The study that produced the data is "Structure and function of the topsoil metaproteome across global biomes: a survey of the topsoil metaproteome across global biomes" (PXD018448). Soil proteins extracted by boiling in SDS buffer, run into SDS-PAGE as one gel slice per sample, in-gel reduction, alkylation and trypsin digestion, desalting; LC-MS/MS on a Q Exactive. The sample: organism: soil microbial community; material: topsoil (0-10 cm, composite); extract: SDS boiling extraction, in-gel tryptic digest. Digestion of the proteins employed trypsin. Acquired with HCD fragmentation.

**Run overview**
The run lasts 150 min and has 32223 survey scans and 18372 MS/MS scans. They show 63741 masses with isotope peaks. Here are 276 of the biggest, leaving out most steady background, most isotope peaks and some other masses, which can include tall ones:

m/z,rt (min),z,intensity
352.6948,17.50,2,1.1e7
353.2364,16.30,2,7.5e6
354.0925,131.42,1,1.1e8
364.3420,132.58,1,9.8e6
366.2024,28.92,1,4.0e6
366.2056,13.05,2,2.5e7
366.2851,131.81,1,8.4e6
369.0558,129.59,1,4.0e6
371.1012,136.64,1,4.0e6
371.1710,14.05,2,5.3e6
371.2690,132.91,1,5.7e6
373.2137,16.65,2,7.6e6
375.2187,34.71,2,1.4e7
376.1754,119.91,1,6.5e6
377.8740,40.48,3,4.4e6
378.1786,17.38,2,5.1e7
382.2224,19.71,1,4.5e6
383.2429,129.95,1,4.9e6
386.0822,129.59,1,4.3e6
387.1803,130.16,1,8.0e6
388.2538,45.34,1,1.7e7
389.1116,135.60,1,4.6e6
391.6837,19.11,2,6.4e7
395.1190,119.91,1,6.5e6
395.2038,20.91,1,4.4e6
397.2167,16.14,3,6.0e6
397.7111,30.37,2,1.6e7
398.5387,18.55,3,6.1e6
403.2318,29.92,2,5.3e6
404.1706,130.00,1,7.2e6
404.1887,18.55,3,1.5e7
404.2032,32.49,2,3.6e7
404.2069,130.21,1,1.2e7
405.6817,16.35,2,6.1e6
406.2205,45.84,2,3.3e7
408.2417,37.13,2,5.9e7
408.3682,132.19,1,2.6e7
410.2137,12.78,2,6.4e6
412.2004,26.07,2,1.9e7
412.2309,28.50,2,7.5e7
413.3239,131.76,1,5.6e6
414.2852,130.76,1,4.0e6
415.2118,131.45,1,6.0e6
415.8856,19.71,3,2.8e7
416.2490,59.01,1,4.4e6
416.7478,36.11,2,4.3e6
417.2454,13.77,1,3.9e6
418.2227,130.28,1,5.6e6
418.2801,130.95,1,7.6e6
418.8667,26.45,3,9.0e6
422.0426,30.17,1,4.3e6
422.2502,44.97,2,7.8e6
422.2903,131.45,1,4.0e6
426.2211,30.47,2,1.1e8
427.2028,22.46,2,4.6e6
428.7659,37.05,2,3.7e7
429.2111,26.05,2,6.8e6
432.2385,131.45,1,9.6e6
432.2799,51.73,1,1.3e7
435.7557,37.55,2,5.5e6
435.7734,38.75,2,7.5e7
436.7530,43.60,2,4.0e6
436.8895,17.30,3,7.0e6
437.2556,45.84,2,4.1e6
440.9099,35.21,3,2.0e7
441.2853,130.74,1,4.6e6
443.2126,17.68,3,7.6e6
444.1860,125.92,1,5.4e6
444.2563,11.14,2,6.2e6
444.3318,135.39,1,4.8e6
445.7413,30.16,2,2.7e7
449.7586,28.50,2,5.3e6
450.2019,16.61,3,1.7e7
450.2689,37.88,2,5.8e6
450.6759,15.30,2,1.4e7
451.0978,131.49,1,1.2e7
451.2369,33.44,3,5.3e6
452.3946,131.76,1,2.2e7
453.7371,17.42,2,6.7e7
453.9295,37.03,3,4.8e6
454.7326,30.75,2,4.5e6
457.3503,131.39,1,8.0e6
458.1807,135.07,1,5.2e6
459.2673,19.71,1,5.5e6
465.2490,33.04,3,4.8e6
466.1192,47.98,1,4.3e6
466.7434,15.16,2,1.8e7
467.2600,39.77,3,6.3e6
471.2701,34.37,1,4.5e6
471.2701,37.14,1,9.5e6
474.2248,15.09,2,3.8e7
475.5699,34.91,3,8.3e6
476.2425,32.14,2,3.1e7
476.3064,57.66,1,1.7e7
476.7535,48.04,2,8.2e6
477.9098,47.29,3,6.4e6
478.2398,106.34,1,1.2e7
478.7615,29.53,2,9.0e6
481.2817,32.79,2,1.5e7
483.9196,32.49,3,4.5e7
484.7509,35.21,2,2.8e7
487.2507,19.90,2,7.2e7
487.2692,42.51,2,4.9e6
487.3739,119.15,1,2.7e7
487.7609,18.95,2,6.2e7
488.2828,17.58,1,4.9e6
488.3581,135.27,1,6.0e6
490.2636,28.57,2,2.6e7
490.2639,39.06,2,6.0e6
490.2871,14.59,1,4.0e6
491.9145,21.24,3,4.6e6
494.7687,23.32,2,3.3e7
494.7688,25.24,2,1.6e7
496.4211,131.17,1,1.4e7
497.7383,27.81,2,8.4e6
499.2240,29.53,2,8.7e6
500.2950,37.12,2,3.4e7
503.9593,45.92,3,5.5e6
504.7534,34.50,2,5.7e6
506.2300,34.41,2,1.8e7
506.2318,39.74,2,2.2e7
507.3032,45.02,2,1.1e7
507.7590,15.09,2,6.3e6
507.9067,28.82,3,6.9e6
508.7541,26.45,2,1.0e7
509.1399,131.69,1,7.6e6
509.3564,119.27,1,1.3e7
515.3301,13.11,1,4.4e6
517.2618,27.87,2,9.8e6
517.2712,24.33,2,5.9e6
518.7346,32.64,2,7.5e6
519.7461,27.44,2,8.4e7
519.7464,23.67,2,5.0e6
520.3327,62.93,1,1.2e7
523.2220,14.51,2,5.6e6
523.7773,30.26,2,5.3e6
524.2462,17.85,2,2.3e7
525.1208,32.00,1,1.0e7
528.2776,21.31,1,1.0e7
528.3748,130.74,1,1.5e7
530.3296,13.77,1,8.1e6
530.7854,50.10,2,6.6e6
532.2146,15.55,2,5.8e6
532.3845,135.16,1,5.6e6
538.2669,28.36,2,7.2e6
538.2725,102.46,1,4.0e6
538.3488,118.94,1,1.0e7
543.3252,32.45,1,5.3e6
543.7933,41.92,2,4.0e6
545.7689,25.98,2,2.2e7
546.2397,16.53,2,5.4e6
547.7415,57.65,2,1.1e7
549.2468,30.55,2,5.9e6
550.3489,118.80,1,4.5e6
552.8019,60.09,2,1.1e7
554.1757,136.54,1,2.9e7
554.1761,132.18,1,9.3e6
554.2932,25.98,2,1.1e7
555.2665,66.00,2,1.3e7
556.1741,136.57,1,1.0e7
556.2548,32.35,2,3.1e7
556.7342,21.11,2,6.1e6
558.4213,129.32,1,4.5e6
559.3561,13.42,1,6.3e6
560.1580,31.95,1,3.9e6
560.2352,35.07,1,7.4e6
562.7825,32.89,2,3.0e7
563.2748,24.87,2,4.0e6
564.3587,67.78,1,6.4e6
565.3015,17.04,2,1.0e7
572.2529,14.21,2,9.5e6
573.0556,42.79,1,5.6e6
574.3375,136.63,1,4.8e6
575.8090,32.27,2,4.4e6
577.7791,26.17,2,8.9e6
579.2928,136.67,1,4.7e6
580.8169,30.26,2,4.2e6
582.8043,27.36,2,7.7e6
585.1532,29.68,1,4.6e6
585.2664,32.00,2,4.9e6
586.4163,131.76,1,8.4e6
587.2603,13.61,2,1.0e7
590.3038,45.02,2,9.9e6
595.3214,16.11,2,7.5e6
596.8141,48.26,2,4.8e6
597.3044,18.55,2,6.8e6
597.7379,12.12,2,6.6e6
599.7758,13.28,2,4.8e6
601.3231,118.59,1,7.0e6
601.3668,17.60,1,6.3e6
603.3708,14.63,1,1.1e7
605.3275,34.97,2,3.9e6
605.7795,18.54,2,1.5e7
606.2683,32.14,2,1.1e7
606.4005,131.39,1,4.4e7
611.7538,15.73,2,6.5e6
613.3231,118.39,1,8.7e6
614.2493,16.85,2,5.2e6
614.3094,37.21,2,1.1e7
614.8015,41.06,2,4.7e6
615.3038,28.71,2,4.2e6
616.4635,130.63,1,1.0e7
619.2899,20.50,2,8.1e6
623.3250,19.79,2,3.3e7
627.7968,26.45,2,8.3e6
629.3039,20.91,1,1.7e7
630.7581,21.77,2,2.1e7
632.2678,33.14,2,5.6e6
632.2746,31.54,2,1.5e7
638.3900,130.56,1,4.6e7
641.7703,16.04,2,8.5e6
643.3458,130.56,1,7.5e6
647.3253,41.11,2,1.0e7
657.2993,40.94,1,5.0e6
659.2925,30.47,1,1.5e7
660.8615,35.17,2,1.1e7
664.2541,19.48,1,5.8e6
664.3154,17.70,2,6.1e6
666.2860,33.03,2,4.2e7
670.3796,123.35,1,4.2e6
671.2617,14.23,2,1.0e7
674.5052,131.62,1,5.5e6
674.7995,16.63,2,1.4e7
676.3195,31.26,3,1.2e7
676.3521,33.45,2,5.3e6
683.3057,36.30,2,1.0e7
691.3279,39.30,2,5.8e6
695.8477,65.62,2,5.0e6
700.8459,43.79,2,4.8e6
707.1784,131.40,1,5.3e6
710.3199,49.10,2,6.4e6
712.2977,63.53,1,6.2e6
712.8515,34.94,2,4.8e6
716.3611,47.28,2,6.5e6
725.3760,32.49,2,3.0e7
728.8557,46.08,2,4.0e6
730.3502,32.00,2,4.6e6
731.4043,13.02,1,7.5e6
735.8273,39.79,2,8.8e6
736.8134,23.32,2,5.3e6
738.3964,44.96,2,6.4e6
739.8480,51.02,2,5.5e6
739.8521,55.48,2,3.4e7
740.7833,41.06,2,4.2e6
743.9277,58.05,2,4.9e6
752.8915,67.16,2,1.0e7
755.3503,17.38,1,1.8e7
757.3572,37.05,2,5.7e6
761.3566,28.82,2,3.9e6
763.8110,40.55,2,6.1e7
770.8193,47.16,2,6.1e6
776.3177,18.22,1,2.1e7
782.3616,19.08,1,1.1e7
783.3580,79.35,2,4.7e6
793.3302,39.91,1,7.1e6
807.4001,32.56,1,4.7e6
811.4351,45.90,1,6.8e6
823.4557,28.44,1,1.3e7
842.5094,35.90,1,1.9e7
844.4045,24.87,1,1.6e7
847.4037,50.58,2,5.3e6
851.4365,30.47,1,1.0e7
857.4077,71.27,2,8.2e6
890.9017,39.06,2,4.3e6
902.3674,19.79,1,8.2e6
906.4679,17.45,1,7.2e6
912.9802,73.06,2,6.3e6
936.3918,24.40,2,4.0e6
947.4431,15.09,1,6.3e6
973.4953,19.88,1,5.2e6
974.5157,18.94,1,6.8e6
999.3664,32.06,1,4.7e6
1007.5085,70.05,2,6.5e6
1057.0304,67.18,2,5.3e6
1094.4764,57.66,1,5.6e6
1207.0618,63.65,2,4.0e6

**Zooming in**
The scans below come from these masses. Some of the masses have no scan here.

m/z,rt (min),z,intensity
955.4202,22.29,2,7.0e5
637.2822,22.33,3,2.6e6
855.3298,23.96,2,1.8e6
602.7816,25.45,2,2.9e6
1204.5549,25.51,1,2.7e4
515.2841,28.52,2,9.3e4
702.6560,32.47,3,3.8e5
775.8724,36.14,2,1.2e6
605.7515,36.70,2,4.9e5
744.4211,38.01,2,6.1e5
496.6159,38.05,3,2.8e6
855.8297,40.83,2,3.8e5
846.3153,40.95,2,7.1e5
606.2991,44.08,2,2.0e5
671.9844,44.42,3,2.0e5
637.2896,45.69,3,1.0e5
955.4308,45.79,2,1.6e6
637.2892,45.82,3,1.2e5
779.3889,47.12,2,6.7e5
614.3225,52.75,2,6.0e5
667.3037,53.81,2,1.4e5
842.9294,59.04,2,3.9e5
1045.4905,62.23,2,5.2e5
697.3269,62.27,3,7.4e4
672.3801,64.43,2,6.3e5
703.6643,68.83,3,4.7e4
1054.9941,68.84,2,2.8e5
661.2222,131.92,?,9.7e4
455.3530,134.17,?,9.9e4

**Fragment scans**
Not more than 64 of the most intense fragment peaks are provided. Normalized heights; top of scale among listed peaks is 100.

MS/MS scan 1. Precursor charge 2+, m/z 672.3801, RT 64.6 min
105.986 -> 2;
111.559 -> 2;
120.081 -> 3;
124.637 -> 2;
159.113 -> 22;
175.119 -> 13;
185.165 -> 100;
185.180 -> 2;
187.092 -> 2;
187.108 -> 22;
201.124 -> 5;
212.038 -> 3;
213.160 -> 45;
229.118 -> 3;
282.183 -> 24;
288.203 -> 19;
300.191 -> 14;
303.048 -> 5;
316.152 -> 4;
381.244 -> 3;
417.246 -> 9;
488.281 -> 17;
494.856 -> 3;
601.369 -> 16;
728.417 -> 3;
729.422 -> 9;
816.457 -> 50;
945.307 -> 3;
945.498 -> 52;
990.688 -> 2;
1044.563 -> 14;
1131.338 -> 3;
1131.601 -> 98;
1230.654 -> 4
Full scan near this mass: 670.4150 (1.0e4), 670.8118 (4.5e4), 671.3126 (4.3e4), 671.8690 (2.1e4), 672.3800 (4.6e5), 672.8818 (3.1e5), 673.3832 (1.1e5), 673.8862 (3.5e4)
Peak annotations:
- y1, 175.12
- y2, 288.20
- y3, 417.25
- y4, 488.28
- y5, 601.37
- y6, 729.42
- y7, 816.46
- y8, 945.50
- y9, 1044.56
- y10, 1131.60
- b2, 213.16
- b3, 300.19
- b3-H2O, 282.18
- a2, 185.17
- int(VS-CO), 159.11
- int(VS), 187.11
- int(VE-CO), 201.12
- int(VE), 229.12
- int(SVE), 316.15
Candidate: IVSVESQLAEIR (prob. 0.99)

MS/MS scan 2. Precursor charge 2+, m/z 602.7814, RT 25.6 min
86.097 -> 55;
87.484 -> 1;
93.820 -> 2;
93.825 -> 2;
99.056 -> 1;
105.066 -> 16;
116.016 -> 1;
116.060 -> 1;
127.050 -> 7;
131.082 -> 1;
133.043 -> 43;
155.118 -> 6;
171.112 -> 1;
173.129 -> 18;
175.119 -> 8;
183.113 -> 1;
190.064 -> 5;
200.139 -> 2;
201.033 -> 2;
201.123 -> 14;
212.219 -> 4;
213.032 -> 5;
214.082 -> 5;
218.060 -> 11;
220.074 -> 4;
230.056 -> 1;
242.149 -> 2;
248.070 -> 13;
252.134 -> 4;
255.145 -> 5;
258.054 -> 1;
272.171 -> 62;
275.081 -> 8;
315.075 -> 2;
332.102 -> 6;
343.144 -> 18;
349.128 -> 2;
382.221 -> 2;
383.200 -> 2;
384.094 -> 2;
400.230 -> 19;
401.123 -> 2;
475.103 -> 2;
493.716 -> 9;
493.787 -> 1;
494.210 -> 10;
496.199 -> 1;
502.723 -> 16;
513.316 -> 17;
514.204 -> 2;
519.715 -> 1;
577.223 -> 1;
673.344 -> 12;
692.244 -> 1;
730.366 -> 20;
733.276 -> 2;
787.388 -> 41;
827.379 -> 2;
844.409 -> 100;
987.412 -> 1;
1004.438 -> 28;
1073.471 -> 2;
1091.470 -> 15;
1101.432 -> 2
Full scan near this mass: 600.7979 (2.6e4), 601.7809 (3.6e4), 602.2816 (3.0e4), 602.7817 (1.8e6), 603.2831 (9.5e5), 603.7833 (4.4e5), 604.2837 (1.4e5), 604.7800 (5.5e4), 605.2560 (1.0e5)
Peak annotations:
- y1, 175.12
- y2, 272.17
- y3, 400.23
- y4, 513.32
- y5, 673.34
- y6, 730.37
- y7, 787.39
- y8, 844.41
- y9, 1004.44
- y9++, 502.72
- y10, 1091.47
- b2, 201.12
- b7, 692.24
- y2-NH3, 255.15
- y3-H2O, 382.22
- y3-NH3, 383.20
- y8-NH3, 827.38
- y9-NH3, 987.41
- y9-NH3++, 494.21
- b2-H2O, 183.11
- b3-H2O, 343.14
- b6-H2O, 514.20
- a2, 173.13
- int(C[Carbamidomethyl]G-CO), 190.06
- int(C[Carbamidomethyl]G), 218.06
- int(SC[Carbamidomethyl]-CO), 220.07
- int(LQ), 242.15
- int(SC[Carbamidomethyl]), 248.07
- int(C[Carbamidomethyl]GG), 275.08
- int(C[Carbamidomethyl]GGG), 332.10
- imm(L/I), 86.10
- imm(C(cam)), 133.04
Candidate: LSC[Carbamidomethyl]GGGC[Carbamidomethyl]LQPR (prob. 0.99)

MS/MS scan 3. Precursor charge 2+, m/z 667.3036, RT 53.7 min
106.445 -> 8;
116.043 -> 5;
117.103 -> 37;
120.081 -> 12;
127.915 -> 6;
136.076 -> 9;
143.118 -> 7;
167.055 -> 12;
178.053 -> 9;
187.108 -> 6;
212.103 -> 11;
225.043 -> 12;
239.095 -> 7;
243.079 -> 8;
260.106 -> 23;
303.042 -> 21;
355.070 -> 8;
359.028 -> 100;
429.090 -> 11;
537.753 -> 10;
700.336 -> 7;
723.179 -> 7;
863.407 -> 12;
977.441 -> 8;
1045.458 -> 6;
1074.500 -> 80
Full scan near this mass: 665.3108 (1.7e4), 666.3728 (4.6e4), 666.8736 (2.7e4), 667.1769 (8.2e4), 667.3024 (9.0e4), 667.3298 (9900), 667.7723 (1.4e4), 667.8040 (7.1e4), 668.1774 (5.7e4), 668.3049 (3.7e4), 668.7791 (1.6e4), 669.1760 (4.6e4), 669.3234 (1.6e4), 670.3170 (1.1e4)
Peak annotations:
- y5, 700.34
- y6, 863.41
- y7, 977.44
- y8, 1074.50
- y8++, 537.75
- b2, 260.11
- imm(F), 120.08
- imm(Y), 136.08
Candidate: VC[Carbamidomethyl]PNYQSYFR (prob. 0.90)

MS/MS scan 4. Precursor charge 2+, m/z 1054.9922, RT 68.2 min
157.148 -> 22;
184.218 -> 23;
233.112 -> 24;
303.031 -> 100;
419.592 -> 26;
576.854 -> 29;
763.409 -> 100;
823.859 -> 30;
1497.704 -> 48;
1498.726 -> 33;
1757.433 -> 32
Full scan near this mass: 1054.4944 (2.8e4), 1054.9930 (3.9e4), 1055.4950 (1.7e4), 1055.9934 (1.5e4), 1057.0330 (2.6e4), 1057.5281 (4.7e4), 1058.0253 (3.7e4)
Peak annotations:
- y7, 763.41
- y13, 1497.70
Candidate: TSTFSSPC[Carbamidomethyl]QTTFPGSLAYR isolated at M+1 (prob. 0.60)

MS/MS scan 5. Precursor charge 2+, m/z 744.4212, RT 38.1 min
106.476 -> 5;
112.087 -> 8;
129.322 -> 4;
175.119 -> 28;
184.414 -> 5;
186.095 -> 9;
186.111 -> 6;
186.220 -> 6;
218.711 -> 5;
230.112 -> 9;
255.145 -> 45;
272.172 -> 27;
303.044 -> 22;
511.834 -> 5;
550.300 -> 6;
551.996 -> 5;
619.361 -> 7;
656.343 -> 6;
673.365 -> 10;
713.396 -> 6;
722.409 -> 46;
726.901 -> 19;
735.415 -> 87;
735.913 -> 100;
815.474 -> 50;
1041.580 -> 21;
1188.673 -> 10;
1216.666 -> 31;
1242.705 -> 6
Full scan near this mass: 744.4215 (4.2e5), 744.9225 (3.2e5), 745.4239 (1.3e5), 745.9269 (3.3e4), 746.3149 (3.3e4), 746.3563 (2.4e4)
Peak annotations:
- y1, 175.12
- y2, 272.17
- y5, 619.36
- y7, 815.47
- b2, 230.11
- b6, 673.37
- b11, 1216.67
- y2-NH3, 255.15
- y9-NH3, 1041.58
- b6-NH3, 656.34
- b10-H2O++, 550.30
- a11, 1188.67
- parent-H2O++, 735.42
- parent-NH3++, 735.91
- imm(R-NH3), 112.09
Candidate: QTTVSRPVTFVPR (prob. 0.90)

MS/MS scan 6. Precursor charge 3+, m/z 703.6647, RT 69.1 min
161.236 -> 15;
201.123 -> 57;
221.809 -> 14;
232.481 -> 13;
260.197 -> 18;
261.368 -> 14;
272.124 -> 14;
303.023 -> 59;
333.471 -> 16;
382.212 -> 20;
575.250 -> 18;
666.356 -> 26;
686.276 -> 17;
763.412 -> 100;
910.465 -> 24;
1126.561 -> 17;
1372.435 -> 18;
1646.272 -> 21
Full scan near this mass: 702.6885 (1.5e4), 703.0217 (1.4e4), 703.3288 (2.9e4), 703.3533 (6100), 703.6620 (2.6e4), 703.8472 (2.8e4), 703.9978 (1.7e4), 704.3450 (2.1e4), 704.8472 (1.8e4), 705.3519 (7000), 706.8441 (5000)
Peak annotations:
- y6, 666.36
- y7, 763.41
- y7++, 382.21
- y8, 910.47
- b3-H2O, 272.12
Candidate: TSTFSSPC[Carbamidomethyl]QTTFPGSLAYR isolated at M+1 (prob. 0.60)

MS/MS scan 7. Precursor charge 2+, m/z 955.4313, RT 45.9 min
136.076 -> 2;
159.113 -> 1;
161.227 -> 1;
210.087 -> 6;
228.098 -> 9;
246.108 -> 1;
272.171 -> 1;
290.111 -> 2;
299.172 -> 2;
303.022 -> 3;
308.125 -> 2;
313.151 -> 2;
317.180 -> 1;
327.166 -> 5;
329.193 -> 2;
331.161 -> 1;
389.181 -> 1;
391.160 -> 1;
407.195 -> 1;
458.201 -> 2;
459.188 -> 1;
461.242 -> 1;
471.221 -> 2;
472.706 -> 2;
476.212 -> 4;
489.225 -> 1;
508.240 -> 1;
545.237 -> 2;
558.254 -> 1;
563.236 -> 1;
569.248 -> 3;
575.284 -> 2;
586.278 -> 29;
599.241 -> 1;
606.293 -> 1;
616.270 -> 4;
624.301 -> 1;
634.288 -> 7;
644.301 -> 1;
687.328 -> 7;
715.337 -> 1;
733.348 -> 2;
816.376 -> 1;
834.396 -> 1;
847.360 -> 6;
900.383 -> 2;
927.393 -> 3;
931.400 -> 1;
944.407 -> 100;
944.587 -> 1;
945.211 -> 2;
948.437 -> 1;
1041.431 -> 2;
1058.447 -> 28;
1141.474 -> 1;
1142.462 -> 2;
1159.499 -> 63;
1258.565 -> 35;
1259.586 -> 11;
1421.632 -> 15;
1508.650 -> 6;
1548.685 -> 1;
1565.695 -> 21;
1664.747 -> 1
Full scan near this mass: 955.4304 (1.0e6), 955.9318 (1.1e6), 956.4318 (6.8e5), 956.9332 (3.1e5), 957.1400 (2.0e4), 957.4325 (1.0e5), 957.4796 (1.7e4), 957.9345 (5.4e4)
Peak annotations:
- y2, 272.17
- y3, 329.19
- y5, 586.28
- y6, 687.33
- y7, 847.36
- y8, 944.41
- y9, 1058.45
- y10, 1159.50
- y11, 1258.57
- y13, 1508.65
- y14, 1565.70
- y15, 1664.75
- b3, 246.11
- b6, 489.23
- b14, 1421.63
- y5-NH3, 569.25
- y8-NH3, 927.39
- y9-NH3, 1041.43
- y10-H2O, 1141.47
- y10-NH3, 1142.46
- b3-H2O, 228.10
- b4-H2O, 327.17
- b6-H2O, 471.22
- b7-H2O, 634.29
- b8-H2O, 733.35
- b9-H2O, 834.40
- b10-H2O, 948.44
- int(GSY-H2O), 290.11
- int(GSY), 308.13
- int(TNP), 313.15
- int(SSVG), 331.16
- int(VGSY), 407.20
- imm(Y), 136.08
Candidate: ASSVGSYVTNPC[Carbamidomethyl]TPC[Carbamidomethyl]GPR (prob. 0.99)

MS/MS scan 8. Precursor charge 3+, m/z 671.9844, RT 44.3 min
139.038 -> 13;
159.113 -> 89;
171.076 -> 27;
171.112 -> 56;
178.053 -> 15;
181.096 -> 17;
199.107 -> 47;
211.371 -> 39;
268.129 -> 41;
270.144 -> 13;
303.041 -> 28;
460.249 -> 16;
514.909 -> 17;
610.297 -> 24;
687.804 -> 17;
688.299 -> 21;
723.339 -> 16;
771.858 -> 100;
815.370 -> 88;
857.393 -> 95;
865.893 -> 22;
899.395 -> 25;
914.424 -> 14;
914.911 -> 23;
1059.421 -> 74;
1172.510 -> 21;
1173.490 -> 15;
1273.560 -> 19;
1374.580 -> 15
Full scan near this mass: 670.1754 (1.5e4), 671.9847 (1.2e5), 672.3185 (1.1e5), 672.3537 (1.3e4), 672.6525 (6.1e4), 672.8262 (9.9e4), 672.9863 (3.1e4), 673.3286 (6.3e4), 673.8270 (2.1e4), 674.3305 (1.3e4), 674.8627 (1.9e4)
Peak annotations:
- y7, 899.40
- y8, 1059.42
- y9, 1172.51
- y10, 1273.56
- y11++, 687.80
- y12++, 723.34
- y13++, 771.86
- y14++, 815.37
- y15++, 865.89
- y16++, 914.42
- y15-NH3++, 857.39
- a2, 159.11
- int(PT-CO), 171.11
- int(PT-H2O), 181.10
- int(PT), 199.11
- int(PAT), 270.14
- y11++ iso1, 688.30
Candidate: SVPTSPATTIC[Carbamidomethyl]SSDKFC[Carbamidomethyl]R (prob. 0.99)

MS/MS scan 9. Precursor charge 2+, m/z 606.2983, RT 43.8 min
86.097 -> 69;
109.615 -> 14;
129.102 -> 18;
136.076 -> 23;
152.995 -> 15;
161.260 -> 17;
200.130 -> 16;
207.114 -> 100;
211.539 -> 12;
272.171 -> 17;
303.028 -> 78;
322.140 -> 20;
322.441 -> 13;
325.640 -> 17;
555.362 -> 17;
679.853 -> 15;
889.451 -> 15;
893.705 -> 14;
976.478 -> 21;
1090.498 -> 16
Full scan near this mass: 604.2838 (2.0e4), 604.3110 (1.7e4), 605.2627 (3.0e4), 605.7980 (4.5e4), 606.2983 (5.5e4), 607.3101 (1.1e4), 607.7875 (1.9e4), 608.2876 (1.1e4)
Peak annotations:
- y2, 272.17
- y5, 555.36
- y8, 889.45
- y9, 976.48
- b3, 322.14
- a2, 207.11
- imm(L/I), 86.10
Candidate: SFSSC[Carbamidomethyl]SAVLPR isolated at M+1 (prob. 0.65)

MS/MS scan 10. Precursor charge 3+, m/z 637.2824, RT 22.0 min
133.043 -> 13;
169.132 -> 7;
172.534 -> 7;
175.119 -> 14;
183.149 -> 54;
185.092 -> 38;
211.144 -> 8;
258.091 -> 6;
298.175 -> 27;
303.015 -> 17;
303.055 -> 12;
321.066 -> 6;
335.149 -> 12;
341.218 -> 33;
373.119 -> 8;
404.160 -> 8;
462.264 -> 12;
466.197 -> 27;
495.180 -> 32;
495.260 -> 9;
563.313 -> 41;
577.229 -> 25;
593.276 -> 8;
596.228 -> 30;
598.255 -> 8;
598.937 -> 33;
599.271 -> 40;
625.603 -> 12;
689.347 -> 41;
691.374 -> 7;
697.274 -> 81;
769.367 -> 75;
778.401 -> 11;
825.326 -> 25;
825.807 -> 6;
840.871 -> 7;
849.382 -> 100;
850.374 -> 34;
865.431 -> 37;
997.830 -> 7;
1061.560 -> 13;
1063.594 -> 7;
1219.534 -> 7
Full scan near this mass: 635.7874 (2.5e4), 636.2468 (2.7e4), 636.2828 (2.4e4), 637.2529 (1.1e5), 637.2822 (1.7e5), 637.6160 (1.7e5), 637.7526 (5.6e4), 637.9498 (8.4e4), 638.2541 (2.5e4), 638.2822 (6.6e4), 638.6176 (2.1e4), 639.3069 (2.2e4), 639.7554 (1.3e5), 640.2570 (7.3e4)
Peak annotations:
- y1, 175.12
- y4, 462.26
- y5, 563.31
- y6, 691.37
- y7, 778.40
- y8, 865.43
- y10, 1061.56
- y12++, 689.35
- y13++, 769.37
- y14++, 849.38
- y15+++, 598.94
- b3, 373.12
- y14-NH3++, 840.87
- a2, 185.09
- int(PC[Carbamidomethyl]), 258.09
- int(C[Carbamidomethyl]C[Carbamidomethyl]), 321.07
- imm(C(cam)), 133.04
- y15+++ iso1, 599.27
Candidate: DPC[Carbamidomethyl]C[Carbamidomethyl]C[Carbamidomethyl]RPVSSQTTVSR (prob. 0.90); DPC[Carbamidomethyl]C[Carbamidomethyl]C[Carbamidomethyl]RPVSSTQTVSR (prob. 0.10)

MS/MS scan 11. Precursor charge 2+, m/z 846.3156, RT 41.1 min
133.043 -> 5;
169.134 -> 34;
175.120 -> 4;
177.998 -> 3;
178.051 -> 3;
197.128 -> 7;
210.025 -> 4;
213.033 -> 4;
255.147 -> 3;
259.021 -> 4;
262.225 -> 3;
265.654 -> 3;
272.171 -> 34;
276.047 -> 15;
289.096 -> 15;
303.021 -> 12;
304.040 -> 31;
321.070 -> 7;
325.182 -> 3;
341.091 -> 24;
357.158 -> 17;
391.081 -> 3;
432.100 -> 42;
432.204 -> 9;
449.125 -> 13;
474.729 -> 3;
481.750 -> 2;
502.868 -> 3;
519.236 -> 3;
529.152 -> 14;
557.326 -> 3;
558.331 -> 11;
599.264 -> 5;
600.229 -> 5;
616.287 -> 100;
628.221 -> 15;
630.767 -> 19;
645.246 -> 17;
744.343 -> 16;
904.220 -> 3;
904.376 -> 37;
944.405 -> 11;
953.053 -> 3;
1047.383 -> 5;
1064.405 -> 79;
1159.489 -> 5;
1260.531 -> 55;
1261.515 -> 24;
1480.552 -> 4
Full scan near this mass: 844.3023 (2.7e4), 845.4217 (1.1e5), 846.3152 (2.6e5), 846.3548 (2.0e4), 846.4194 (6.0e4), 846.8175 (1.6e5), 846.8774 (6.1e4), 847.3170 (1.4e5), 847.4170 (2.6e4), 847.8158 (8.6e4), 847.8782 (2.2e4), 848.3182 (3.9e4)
Peak annotations:
- y1, 175.12
- y2, 272.17
- y3, 432.20
- y4, 519.24
- y5, 616.29
- y6, 744.34
- y7, 904.38
- y8, 1064.41
- y10, 1260.53
- y10++, 630.77
- b2, 304.04
- b3, 432.10
- b4, 529.15
- b5, 628.22
- y2-NH3, 255.15
- y5-NH3, 599.26
- y8-NH3, 1047.38
- a2, 276.05
- a5, 600.23
- int(PV-CO), 169.13
- int(PV), 197.13
- int(C[Carbamidomethyl]Q), 289.10
- int(C[Carbamidomethyl]C[Carbamidomethyl]), 321.07
- int(PVC[Carbamidomethyl]), 357.16
- int(C[Carbamidomethyl]C[Carbamidomethyl]Q), 449.13
- int(PVC[Carbamidomethyl]C[Carbamidomethyl]Q), 645.25
- imm(C(cam)), 133.04
Candidate: C[Pyro-carbamidomethyl]C[Carbamidomethyl]QPVC[Carbamidomethyl]C[Carbamidomethyl]QPSC[Carbamidomethyl]PR (prob. 0.90)

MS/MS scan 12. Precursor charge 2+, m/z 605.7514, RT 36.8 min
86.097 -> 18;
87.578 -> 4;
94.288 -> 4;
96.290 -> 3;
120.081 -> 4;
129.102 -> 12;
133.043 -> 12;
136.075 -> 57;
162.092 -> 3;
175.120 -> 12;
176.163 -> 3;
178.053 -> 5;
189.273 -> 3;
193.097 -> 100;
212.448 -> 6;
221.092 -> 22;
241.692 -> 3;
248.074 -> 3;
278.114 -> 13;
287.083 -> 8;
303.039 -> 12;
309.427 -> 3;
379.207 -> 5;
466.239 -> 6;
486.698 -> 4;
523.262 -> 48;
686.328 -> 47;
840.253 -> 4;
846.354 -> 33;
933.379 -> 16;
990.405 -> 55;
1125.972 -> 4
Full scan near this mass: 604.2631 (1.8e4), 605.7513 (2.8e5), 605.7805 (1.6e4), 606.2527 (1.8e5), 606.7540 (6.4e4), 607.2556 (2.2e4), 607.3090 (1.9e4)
Peak annotations:
- y1, 175.12
- y3, 379.21
- y4, 466.24
- y5, 523.26
- y6, 686.33
- y7, 846.35
- y8, 933.38
- y9, 990.41
- b2, 221.09
- b3, 278.11
- y9-H2O++, 486.70
- a2, 193.10
- imm(F), 120.08
- imm(C(cam)), 133.04
- imm(Y), 136.08
Candidate: GYGSC[Carbamidomethyl]YGSGFR (prob. 0.99)

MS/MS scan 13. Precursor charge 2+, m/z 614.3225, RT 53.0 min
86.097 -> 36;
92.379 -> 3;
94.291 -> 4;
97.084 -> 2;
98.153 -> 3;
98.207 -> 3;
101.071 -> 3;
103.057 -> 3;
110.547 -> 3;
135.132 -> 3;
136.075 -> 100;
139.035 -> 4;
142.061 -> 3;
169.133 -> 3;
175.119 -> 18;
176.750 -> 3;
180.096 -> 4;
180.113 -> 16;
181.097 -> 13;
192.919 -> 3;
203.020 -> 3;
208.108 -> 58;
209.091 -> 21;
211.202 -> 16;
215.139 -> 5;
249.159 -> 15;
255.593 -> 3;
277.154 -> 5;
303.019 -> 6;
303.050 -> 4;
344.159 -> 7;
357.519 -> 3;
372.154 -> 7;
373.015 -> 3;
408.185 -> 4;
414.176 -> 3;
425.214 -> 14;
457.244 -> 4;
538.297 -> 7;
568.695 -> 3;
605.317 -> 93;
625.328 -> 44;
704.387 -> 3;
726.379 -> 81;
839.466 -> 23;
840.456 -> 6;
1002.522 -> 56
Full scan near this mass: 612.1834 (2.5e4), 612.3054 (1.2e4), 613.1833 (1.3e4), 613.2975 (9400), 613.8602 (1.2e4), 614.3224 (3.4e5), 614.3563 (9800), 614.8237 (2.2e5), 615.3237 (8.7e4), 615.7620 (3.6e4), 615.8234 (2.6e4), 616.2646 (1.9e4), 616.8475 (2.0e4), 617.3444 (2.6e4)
Peak annotations:
- y1, 175.12
- y3, 425.21
- y4, 538.30
- y5, 625.33
- y6, 726.38
- y7, 839.47
- y8, 1002.52
- y3-NH3, 408.19
- b2-H2O, 208.11
- b2-NH3, 209.09
- b3-NH3, 372.15
- a1, 101.07
- parent-H2O++, 605.32
- int(LT), 215.14
- int(YL-CO), 249.16
- int(YL), 277.15
- imm(L/I), 86.10
- imm(Y), 136.08
Candidate: QPYLTSISYR (prob. 0.99)

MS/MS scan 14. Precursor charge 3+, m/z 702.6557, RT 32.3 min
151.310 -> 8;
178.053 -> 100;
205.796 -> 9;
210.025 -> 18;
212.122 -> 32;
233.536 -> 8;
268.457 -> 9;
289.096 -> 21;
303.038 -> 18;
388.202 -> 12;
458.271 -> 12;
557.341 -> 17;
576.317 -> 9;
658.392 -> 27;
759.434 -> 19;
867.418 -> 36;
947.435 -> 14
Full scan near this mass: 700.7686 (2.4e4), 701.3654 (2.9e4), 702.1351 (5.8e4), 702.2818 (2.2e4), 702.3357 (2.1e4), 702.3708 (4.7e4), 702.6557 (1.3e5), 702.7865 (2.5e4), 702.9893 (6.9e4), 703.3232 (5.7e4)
Against scan 10, this peptide measures about 196.12 Da heavier. Moved by the same mass, divided by the ion's charge: that scan's y4 to 658.39 (y6 here), y5 to 759.43 (y7 here), y13++ to 867.42 (y15++ here), y14++ to 947.44 (y16++ here).
Peak annotations:
- y4, 458.27
- y5, 557.34
- y6, 658.39
- y7, 759.43
- y15++, 867.42
- y16++, 947.44
Candidate: DPC[Carbamidomethyl]C[Carbamidomethyl]C[Carbamidomethyl]RPVSSQTTVSRPV (prob. 0.90)

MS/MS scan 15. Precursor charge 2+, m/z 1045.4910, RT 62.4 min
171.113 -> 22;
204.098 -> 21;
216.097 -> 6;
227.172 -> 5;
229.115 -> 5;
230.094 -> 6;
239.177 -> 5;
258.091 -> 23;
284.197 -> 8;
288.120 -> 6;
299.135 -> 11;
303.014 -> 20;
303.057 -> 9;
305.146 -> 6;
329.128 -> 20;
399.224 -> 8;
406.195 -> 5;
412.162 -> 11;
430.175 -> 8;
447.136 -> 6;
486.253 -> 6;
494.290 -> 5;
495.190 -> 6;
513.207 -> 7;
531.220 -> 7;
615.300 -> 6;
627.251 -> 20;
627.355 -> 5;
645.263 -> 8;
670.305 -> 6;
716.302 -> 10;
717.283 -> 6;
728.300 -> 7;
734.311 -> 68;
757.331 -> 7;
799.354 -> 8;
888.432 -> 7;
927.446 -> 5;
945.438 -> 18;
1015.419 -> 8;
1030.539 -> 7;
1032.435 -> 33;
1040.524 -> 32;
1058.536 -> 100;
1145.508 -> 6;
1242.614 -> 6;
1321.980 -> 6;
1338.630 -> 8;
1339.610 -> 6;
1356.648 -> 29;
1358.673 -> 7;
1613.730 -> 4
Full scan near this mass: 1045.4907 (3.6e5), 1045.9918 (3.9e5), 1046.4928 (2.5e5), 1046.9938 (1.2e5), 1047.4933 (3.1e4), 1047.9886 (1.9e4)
Peak annotations:
- y2, 204.10
- y3, 305.15
- y4, 406.20
- y7, 734.31
- y10, 1032.44
- y11, 1145.51
- b2, 171.11
- b3, 284.20
- b4, 399.22
- b5, 486.25
- b6, 615.30
- b9, 945.44
- b10, 1058.54
- b12, 1242.61
- b13, 1356.65
- b15, 1613.73
- y3-NH3, 288.12
- y7-H2O, 716.30
- y7-NH3, 717.28
- y10-NH3, 1015.42
- b8-H2O, 799.35
- b9-H2O, 927.45
- b10-H2O, 1040.52
- b13-H2O, 1338.63
- a10, 1030.54
- int(TN), 216.10
- int(PC[Carbamidomethyl]-CO), 230.09
- int(PC[Carbamidomethyl]), 258.09
- int(PSN), 299.14
- int(PC[Carbamidomethyl]A), 329.13
- int(PC[Carbamidomethyl]AT), 430.18
- int(DSED), 447.14
- int(PC[Carbamidomethyl]ATT), 531.22
- int(PSNPC[Carbamidomethyl]A), 627.25
- int(PC[Carbamidomethyl]ATTN), 645.26
Candidate: GLLDSEDSKLPSNPC[Carbamidomethyl]ATTNA (prob. 0.99)

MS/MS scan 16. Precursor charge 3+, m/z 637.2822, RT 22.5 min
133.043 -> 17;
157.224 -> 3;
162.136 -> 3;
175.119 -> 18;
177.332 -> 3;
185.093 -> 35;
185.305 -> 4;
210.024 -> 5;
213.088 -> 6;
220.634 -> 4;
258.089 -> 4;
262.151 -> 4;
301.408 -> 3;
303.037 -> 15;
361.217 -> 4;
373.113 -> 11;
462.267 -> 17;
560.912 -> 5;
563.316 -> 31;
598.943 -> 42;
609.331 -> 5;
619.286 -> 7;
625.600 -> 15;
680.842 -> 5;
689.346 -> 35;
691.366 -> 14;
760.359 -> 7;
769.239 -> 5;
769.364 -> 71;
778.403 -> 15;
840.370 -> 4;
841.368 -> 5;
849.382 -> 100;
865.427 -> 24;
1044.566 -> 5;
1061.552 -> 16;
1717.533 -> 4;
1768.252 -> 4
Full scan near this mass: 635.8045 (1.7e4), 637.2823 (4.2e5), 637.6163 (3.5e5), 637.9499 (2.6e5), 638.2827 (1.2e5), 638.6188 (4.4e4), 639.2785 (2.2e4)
Same precursor as scan 10. Recurring here: scan 10's y5, y6, y7, y8, y10, y12++, y13++ and y14++.
Peak annotations:
- y1, 175.12
- y2, 262.15
- y3, 361.22
- y4, 462.27
- y5, 563.32
- y6, 691.37
- y7, 778.40
- y8, 865.43
- y10, 1061.55
- y11++, 609.33
- y12++, 689.35
- y13++, 769.36
- y14++, 849.38
- b2, 213.09
- b3, 373.11
- y12-NH3++, 680.84
- y13-H2O++, 760.36
- y14-H2O++, 840.37
- a2, 185.09
- int(PC[Carbamidomethyl]), 258.09
- imm(C(cam)), 133.04
Candidate: DPC[Carbamidomethyl]C[Carbamidomethyl]C[Carbamidomethyl]RPVSSQTTVSR (prob. 0.60); DPC[Carbamidomethyl]C[Carbamidomethyl]C[Carbamidomethyl]RPVSSTQTVSR (prob. 0.40)

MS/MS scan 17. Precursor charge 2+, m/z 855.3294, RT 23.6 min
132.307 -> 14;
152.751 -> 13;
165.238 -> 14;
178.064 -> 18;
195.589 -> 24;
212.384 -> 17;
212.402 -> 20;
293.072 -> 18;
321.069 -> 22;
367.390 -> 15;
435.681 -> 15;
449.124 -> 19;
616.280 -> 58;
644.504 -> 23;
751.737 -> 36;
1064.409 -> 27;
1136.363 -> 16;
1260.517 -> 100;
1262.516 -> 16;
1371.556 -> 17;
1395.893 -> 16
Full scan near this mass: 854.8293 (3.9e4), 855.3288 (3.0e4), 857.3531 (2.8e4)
Peak annotations:
- y5, 616.28
- y8, 1064.41
- y10, 1260.52
- b2, 321.07
- b3, 449.12
- y11-NH3, 1371.56
- a2, 293.07
Candidate: C[Carbamidomethyl]C[Carbamidomethyl]QPVC[Carbamidomethyl]C[Carbamidomethyl]QPSC[Carbamidomethyl]PR isolated at M+1 (prob. 0.90)

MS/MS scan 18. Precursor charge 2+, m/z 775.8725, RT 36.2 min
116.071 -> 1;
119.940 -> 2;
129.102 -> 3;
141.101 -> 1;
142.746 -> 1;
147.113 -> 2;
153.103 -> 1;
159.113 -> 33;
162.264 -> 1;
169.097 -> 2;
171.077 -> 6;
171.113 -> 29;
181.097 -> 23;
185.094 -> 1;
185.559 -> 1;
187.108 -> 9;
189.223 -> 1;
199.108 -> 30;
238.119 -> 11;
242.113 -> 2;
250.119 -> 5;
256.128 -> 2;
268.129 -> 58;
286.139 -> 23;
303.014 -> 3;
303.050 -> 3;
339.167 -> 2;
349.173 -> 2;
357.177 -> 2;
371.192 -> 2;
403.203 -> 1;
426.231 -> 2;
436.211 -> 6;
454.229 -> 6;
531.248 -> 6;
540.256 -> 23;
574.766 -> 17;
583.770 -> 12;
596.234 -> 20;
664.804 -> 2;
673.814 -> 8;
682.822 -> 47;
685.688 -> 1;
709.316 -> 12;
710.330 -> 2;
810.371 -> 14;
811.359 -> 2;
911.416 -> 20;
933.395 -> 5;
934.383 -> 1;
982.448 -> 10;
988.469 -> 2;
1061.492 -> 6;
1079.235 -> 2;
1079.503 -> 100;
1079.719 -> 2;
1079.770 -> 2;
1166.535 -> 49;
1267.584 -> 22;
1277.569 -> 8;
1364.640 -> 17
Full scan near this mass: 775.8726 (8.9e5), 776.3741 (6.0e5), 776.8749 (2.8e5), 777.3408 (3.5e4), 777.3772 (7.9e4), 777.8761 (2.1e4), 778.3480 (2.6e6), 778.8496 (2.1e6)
Compared with scan 8, this peptide measures about 463.20 Da lighter. Shifted by that mass, divided by the ion's charge: scan 8's y8 to 596.23 (y5 here), y9 to 709.32 (y6 here), y10 to 810.37 (y7 here), y13++ to 540.26 (y10++ here), y14++ to 583.77 (y11++ here).
Peak annotations:
- y1, 147.11
- y3, 349.17
- y5, 596.23
- y6, 709.32
- y7, 810.37
- y8, 911.42
- y9, 982.45
- y10, 1079.50
- y10++, 540.26
- y11, 1166.54
- y11++, 583.77
- y12, 1267.58
- y13, 1364.64
- y13++, 682.82
- b2, 187.11
- y1-H2O, 129.10
- y10-H2O, 1061.49
- y10-H2O++, 531.25
- y11-H2O++, 574.77
- y13-H2O++, 673.81
- b2-H2O, 169.10
- b5-H2O, 454.23
- a2, 159.11
- int(PT-CO), 171.11
- int(PT-H2O), 181.10
- int(SP), 185.09
- int(PT), 199.11
- int(SPA-H2O), 238.12
- int(SPA), 256.13
- int(PTS-H2O), 268.13
- int(PTS), 286.14
- int(TSPA), 357.18
- int(PATT), 371.19
Candidate: SVPTSPATTIC[Carbamidomethyl]SSDK (prob. 0.99)

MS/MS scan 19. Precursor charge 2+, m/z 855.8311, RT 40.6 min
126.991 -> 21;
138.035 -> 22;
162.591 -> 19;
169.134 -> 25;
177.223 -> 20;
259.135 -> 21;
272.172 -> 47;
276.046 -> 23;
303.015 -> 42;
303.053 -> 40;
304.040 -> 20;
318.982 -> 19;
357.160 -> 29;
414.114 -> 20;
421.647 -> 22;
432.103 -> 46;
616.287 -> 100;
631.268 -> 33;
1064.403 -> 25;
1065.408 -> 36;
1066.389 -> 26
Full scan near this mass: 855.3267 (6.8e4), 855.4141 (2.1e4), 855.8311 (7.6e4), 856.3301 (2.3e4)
Peak annotations:
- y2, 272.17
- y5, 616.29
- y8, 1064.40
- b2-H2O, 303.05
- b3-NH3, 432.10
- int(PVC[Carbamidomethyl]), 357.16
- y8 iso1, 1065.41
Candidate: C[Carbamidomethyl]C[Carbamidomethyl]QPVC[Carbamidomethyl]C[Carbamidomethyl]QPSC[Carbamidomethyl]PR isolated at M+2 (prob. 0.75)

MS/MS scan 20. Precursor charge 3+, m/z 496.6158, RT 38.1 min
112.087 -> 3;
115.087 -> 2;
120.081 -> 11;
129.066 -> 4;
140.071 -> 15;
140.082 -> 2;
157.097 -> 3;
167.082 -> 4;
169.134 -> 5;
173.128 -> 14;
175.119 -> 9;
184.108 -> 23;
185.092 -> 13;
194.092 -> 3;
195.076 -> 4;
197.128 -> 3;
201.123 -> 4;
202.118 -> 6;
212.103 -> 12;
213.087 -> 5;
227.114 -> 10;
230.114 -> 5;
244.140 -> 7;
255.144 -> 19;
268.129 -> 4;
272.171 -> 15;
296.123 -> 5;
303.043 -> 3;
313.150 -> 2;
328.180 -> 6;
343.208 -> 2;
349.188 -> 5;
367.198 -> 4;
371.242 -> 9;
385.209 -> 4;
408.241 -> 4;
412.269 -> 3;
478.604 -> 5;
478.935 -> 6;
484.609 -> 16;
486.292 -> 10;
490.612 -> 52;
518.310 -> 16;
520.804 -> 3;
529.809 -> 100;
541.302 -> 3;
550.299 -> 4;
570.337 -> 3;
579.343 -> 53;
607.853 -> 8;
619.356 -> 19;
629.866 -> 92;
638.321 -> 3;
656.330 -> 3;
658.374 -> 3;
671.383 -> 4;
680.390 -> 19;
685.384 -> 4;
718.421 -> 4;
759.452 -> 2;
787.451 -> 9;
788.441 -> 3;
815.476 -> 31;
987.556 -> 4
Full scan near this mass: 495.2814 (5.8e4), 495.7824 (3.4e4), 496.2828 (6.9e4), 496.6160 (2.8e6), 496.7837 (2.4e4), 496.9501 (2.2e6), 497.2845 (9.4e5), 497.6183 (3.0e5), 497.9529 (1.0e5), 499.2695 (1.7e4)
The same neutral mass as scan 5, at another charge and at about the same time. Shared peaks include scan 5's b2, y1, y2, y5 and y7.
Peak annotations:
- y1, 175.12
- y2, 272.17
- y3, 371.24
- y4, 518.31
- y5, 619.36
- y6, 718.42
- y7, 815.48
- y7++, 408.24
- y8++, 486.29
- y9++, 529.81
- y10++, 579.34
- y11++, 629.87
- y12++, 680.39
- b2, 230.11
- y2-NH3, 255.14
- y9-H2O++, 520.80
- y10-H2O++, 570.34
- y12-H2O++, 671.38
- b2-H2O, 212.10
- b2-NH3, 213.09
- b3-H2O, 313.15
- b6-NH3, 656.33
- b6-H2O++, 328.18
- b10-H2O++, 550.30
- a2, 202.12
- parent-H2O+++, 490.61
- int(PV-CO), 169.13
- int(TV-CO), 173.13
- int(PV), 197.13
- int(TV), 201.12
- int(SR), 244.14
- int(VSR), 343.21
- imm(R-NH3), 112.09
- imm(F), 120.08
Candidate: QTTVSRPVTFVPR (prob. 0.99)

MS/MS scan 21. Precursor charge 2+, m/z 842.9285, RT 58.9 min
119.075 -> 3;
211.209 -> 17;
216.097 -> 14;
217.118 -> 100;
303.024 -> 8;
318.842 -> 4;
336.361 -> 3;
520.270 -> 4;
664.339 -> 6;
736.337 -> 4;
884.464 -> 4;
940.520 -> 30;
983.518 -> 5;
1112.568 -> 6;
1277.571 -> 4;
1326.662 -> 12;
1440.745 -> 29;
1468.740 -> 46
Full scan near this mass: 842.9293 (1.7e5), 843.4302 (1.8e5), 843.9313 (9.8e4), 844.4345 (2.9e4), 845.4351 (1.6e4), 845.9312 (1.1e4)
Peak annotations:
- y2, 217.12
- b2, 216.10
- b8, 884.46
- b9, 983.52
- b10, 1112.57
- b12, 1326.66
- b14, 1468.74
- a14, 1440.75
Candidate: SQLGDRLNVEVDAAPT (prob. 0.90)

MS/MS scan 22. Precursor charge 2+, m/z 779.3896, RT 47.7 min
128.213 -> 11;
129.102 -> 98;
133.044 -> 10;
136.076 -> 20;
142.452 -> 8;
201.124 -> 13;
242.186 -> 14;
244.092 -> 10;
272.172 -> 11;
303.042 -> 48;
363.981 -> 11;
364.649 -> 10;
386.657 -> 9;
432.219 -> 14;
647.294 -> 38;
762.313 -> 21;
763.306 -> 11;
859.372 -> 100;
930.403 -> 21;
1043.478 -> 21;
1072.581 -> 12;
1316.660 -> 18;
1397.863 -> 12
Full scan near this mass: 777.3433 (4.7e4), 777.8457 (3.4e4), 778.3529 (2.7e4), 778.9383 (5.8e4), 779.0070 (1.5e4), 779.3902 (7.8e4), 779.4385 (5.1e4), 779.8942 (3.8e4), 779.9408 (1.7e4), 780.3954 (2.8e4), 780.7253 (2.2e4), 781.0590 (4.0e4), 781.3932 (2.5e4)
Peak annotations:
- y2, 272.17
- y5, 647.29
- y6, 762.31
- y7, 859.37
- y8, 930.40
- y9, 1043.48
- imm(C(cam)), 133.04
Candidate: GGSITVLAPDSC[Carbamidomethyl]QPR (prob. 0.90)

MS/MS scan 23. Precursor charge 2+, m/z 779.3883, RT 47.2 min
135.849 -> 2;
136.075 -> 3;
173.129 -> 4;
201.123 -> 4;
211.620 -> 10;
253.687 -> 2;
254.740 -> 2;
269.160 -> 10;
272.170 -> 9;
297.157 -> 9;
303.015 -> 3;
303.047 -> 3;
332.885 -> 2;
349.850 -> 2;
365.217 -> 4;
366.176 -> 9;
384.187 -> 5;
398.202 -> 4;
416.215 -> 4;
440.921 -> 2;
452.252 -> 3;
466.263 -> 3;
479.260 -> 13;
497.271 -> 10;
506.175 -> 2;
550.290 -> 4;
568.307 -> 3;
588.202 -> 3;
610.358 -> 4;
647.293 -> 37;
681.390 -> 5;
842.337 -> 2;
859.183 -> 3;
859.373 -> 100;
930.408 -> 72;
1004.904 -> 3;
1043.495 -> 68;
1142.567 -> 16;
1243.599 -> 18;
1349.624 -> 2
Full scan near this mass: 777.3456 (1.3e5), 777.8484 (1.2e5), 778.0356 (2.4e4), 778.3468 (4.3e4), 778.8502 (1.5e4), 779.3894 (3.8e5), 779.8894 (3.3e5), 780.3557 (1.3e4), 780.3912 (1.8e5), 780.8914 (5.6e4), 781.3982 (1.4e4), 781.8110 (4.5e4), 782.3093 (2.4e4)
Same precursor as scan 22. Recurring here: that scan's y2, y5, y7, y8 and y9.
Peak annotations:
- y2, 272.17
- y5, 647.29
- y7, 859.37
- y8, 930.41
- y9, 1043.50
- y10, 1142.57
- y11, 1243.60
- b5, 416.22
- y7-NH3, 842.34
- b4-H2O, 297.16
- b5-H2O, 398.20
- b6-H2O, 497.27
- b7-H2O, 610.36
- b8-H2O, 681.39
- int(SI-CO), 173.13
- int(SI), 201.12
Candidate: GGSITVLAPDSC[Carbamidomethyl]QPR (prob. 0.99)

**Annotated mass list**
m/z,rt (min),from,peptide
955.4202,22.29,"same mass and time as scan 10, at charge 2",DPC[Carbamidomethyl]C[Carbamidomethyl]C[Carbamidomethyl]RPVSSQTTVSR
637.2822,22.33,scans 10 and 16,DPC[Carbamidomethyl]C[Carbamidomethyl]C[Carbamidomethyl]RPVSSQTTVSR
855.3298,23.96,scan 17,C[Carbamidomethyl]C[Carbamidomethyl]QPVC[Carbamidomethyl]C[Carbamidomethyl]QPSC[Carbamidomethyl]PR isolated at M+1
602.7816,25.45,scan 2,LSC[Carbamidomethyl]GGGC[Carbamidomethyl]LQPR
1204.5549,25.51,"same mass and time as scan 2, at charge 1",LSC[Carbamidomethyl]GGGC[Carbamidomethyl]LQPR
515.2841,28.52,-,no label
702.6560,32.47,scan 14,DPC[Carbamidomethyl]C[Carbamidomethyl]C[Carbamidomethyl]RPVSSQTTVSRPV
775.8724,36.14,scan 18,SVPTSPATTIC[Carbamidomethyl]SSDK
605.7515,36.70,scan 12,GYGSC[Carbamidomethyl]YGSGFR
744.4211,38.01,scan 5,QTTVSRPVTFVPR
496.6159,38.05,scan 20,QTTVSRPVTFVPR
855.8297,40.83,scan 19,C[Carbamidomethyl]C[Carbamidomethyl]QPVC[Carbamidomethyl]C[Carbamidomethyl]QPSC[Carbamidomethyl]PR isolated at M+2 (uncertain)
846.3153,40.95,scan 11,C[Pyro-carbamidomethyl]C[Carbamidomethyl]QPVC[Carbamidomethyl]C[Carbamidomethyl]QPSC[Carbamidomethyl]PR
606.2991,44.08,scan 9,SFSSC[Carbamidomethyl]SAVLPR isolated at M+1 (uncertain)
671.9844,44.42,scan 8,SVPTSPATTIC[Carbamidomethyl]SSDKFC[Carbamidomethyl]R
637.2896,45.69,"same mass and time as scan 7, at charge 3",ASSVGSYVTNPC[Carbamidomethyl]TPC[Carbamidomethyl]GPR
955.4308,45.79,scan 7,ASSVGSYVTNPC[Carbamidomethyl]TPC[Carbamidomethyl]GPR
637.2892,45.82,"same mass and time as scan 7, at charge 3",ASSVGSYVTNPC[Carbamidomethyl]TPC[Carbamidomethyl]GPR
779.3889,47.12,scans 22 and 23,GGSITVLAPDSC[Carbamidomethyl]QPR
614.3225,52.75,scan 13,QPYLTSISYR
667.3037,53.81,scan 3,VC[Carbamidomethyl]PNYQSYFR
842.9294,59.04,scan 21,SQLGDRLNVEVDAAPT
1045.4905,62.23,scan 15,GLLDSEDSKLPSNPC[Carbamidomethyl]ATTNA
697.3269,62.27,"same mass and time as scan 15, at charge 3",GLLDSEDSKLPSNPC[Carbamidomethyl]ATTNA
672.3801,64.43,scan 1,IVSVESQLAEIR
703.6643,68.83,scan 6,TSTFSSPC[Carbamidomethyl]QTTFPGSLAYR isolated at M+1 (uncertain)
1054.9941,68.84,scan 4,TSTFSSPC[Carbamidomethyl]QTTFPGSLAYR isolated at M+1 (uncertain)
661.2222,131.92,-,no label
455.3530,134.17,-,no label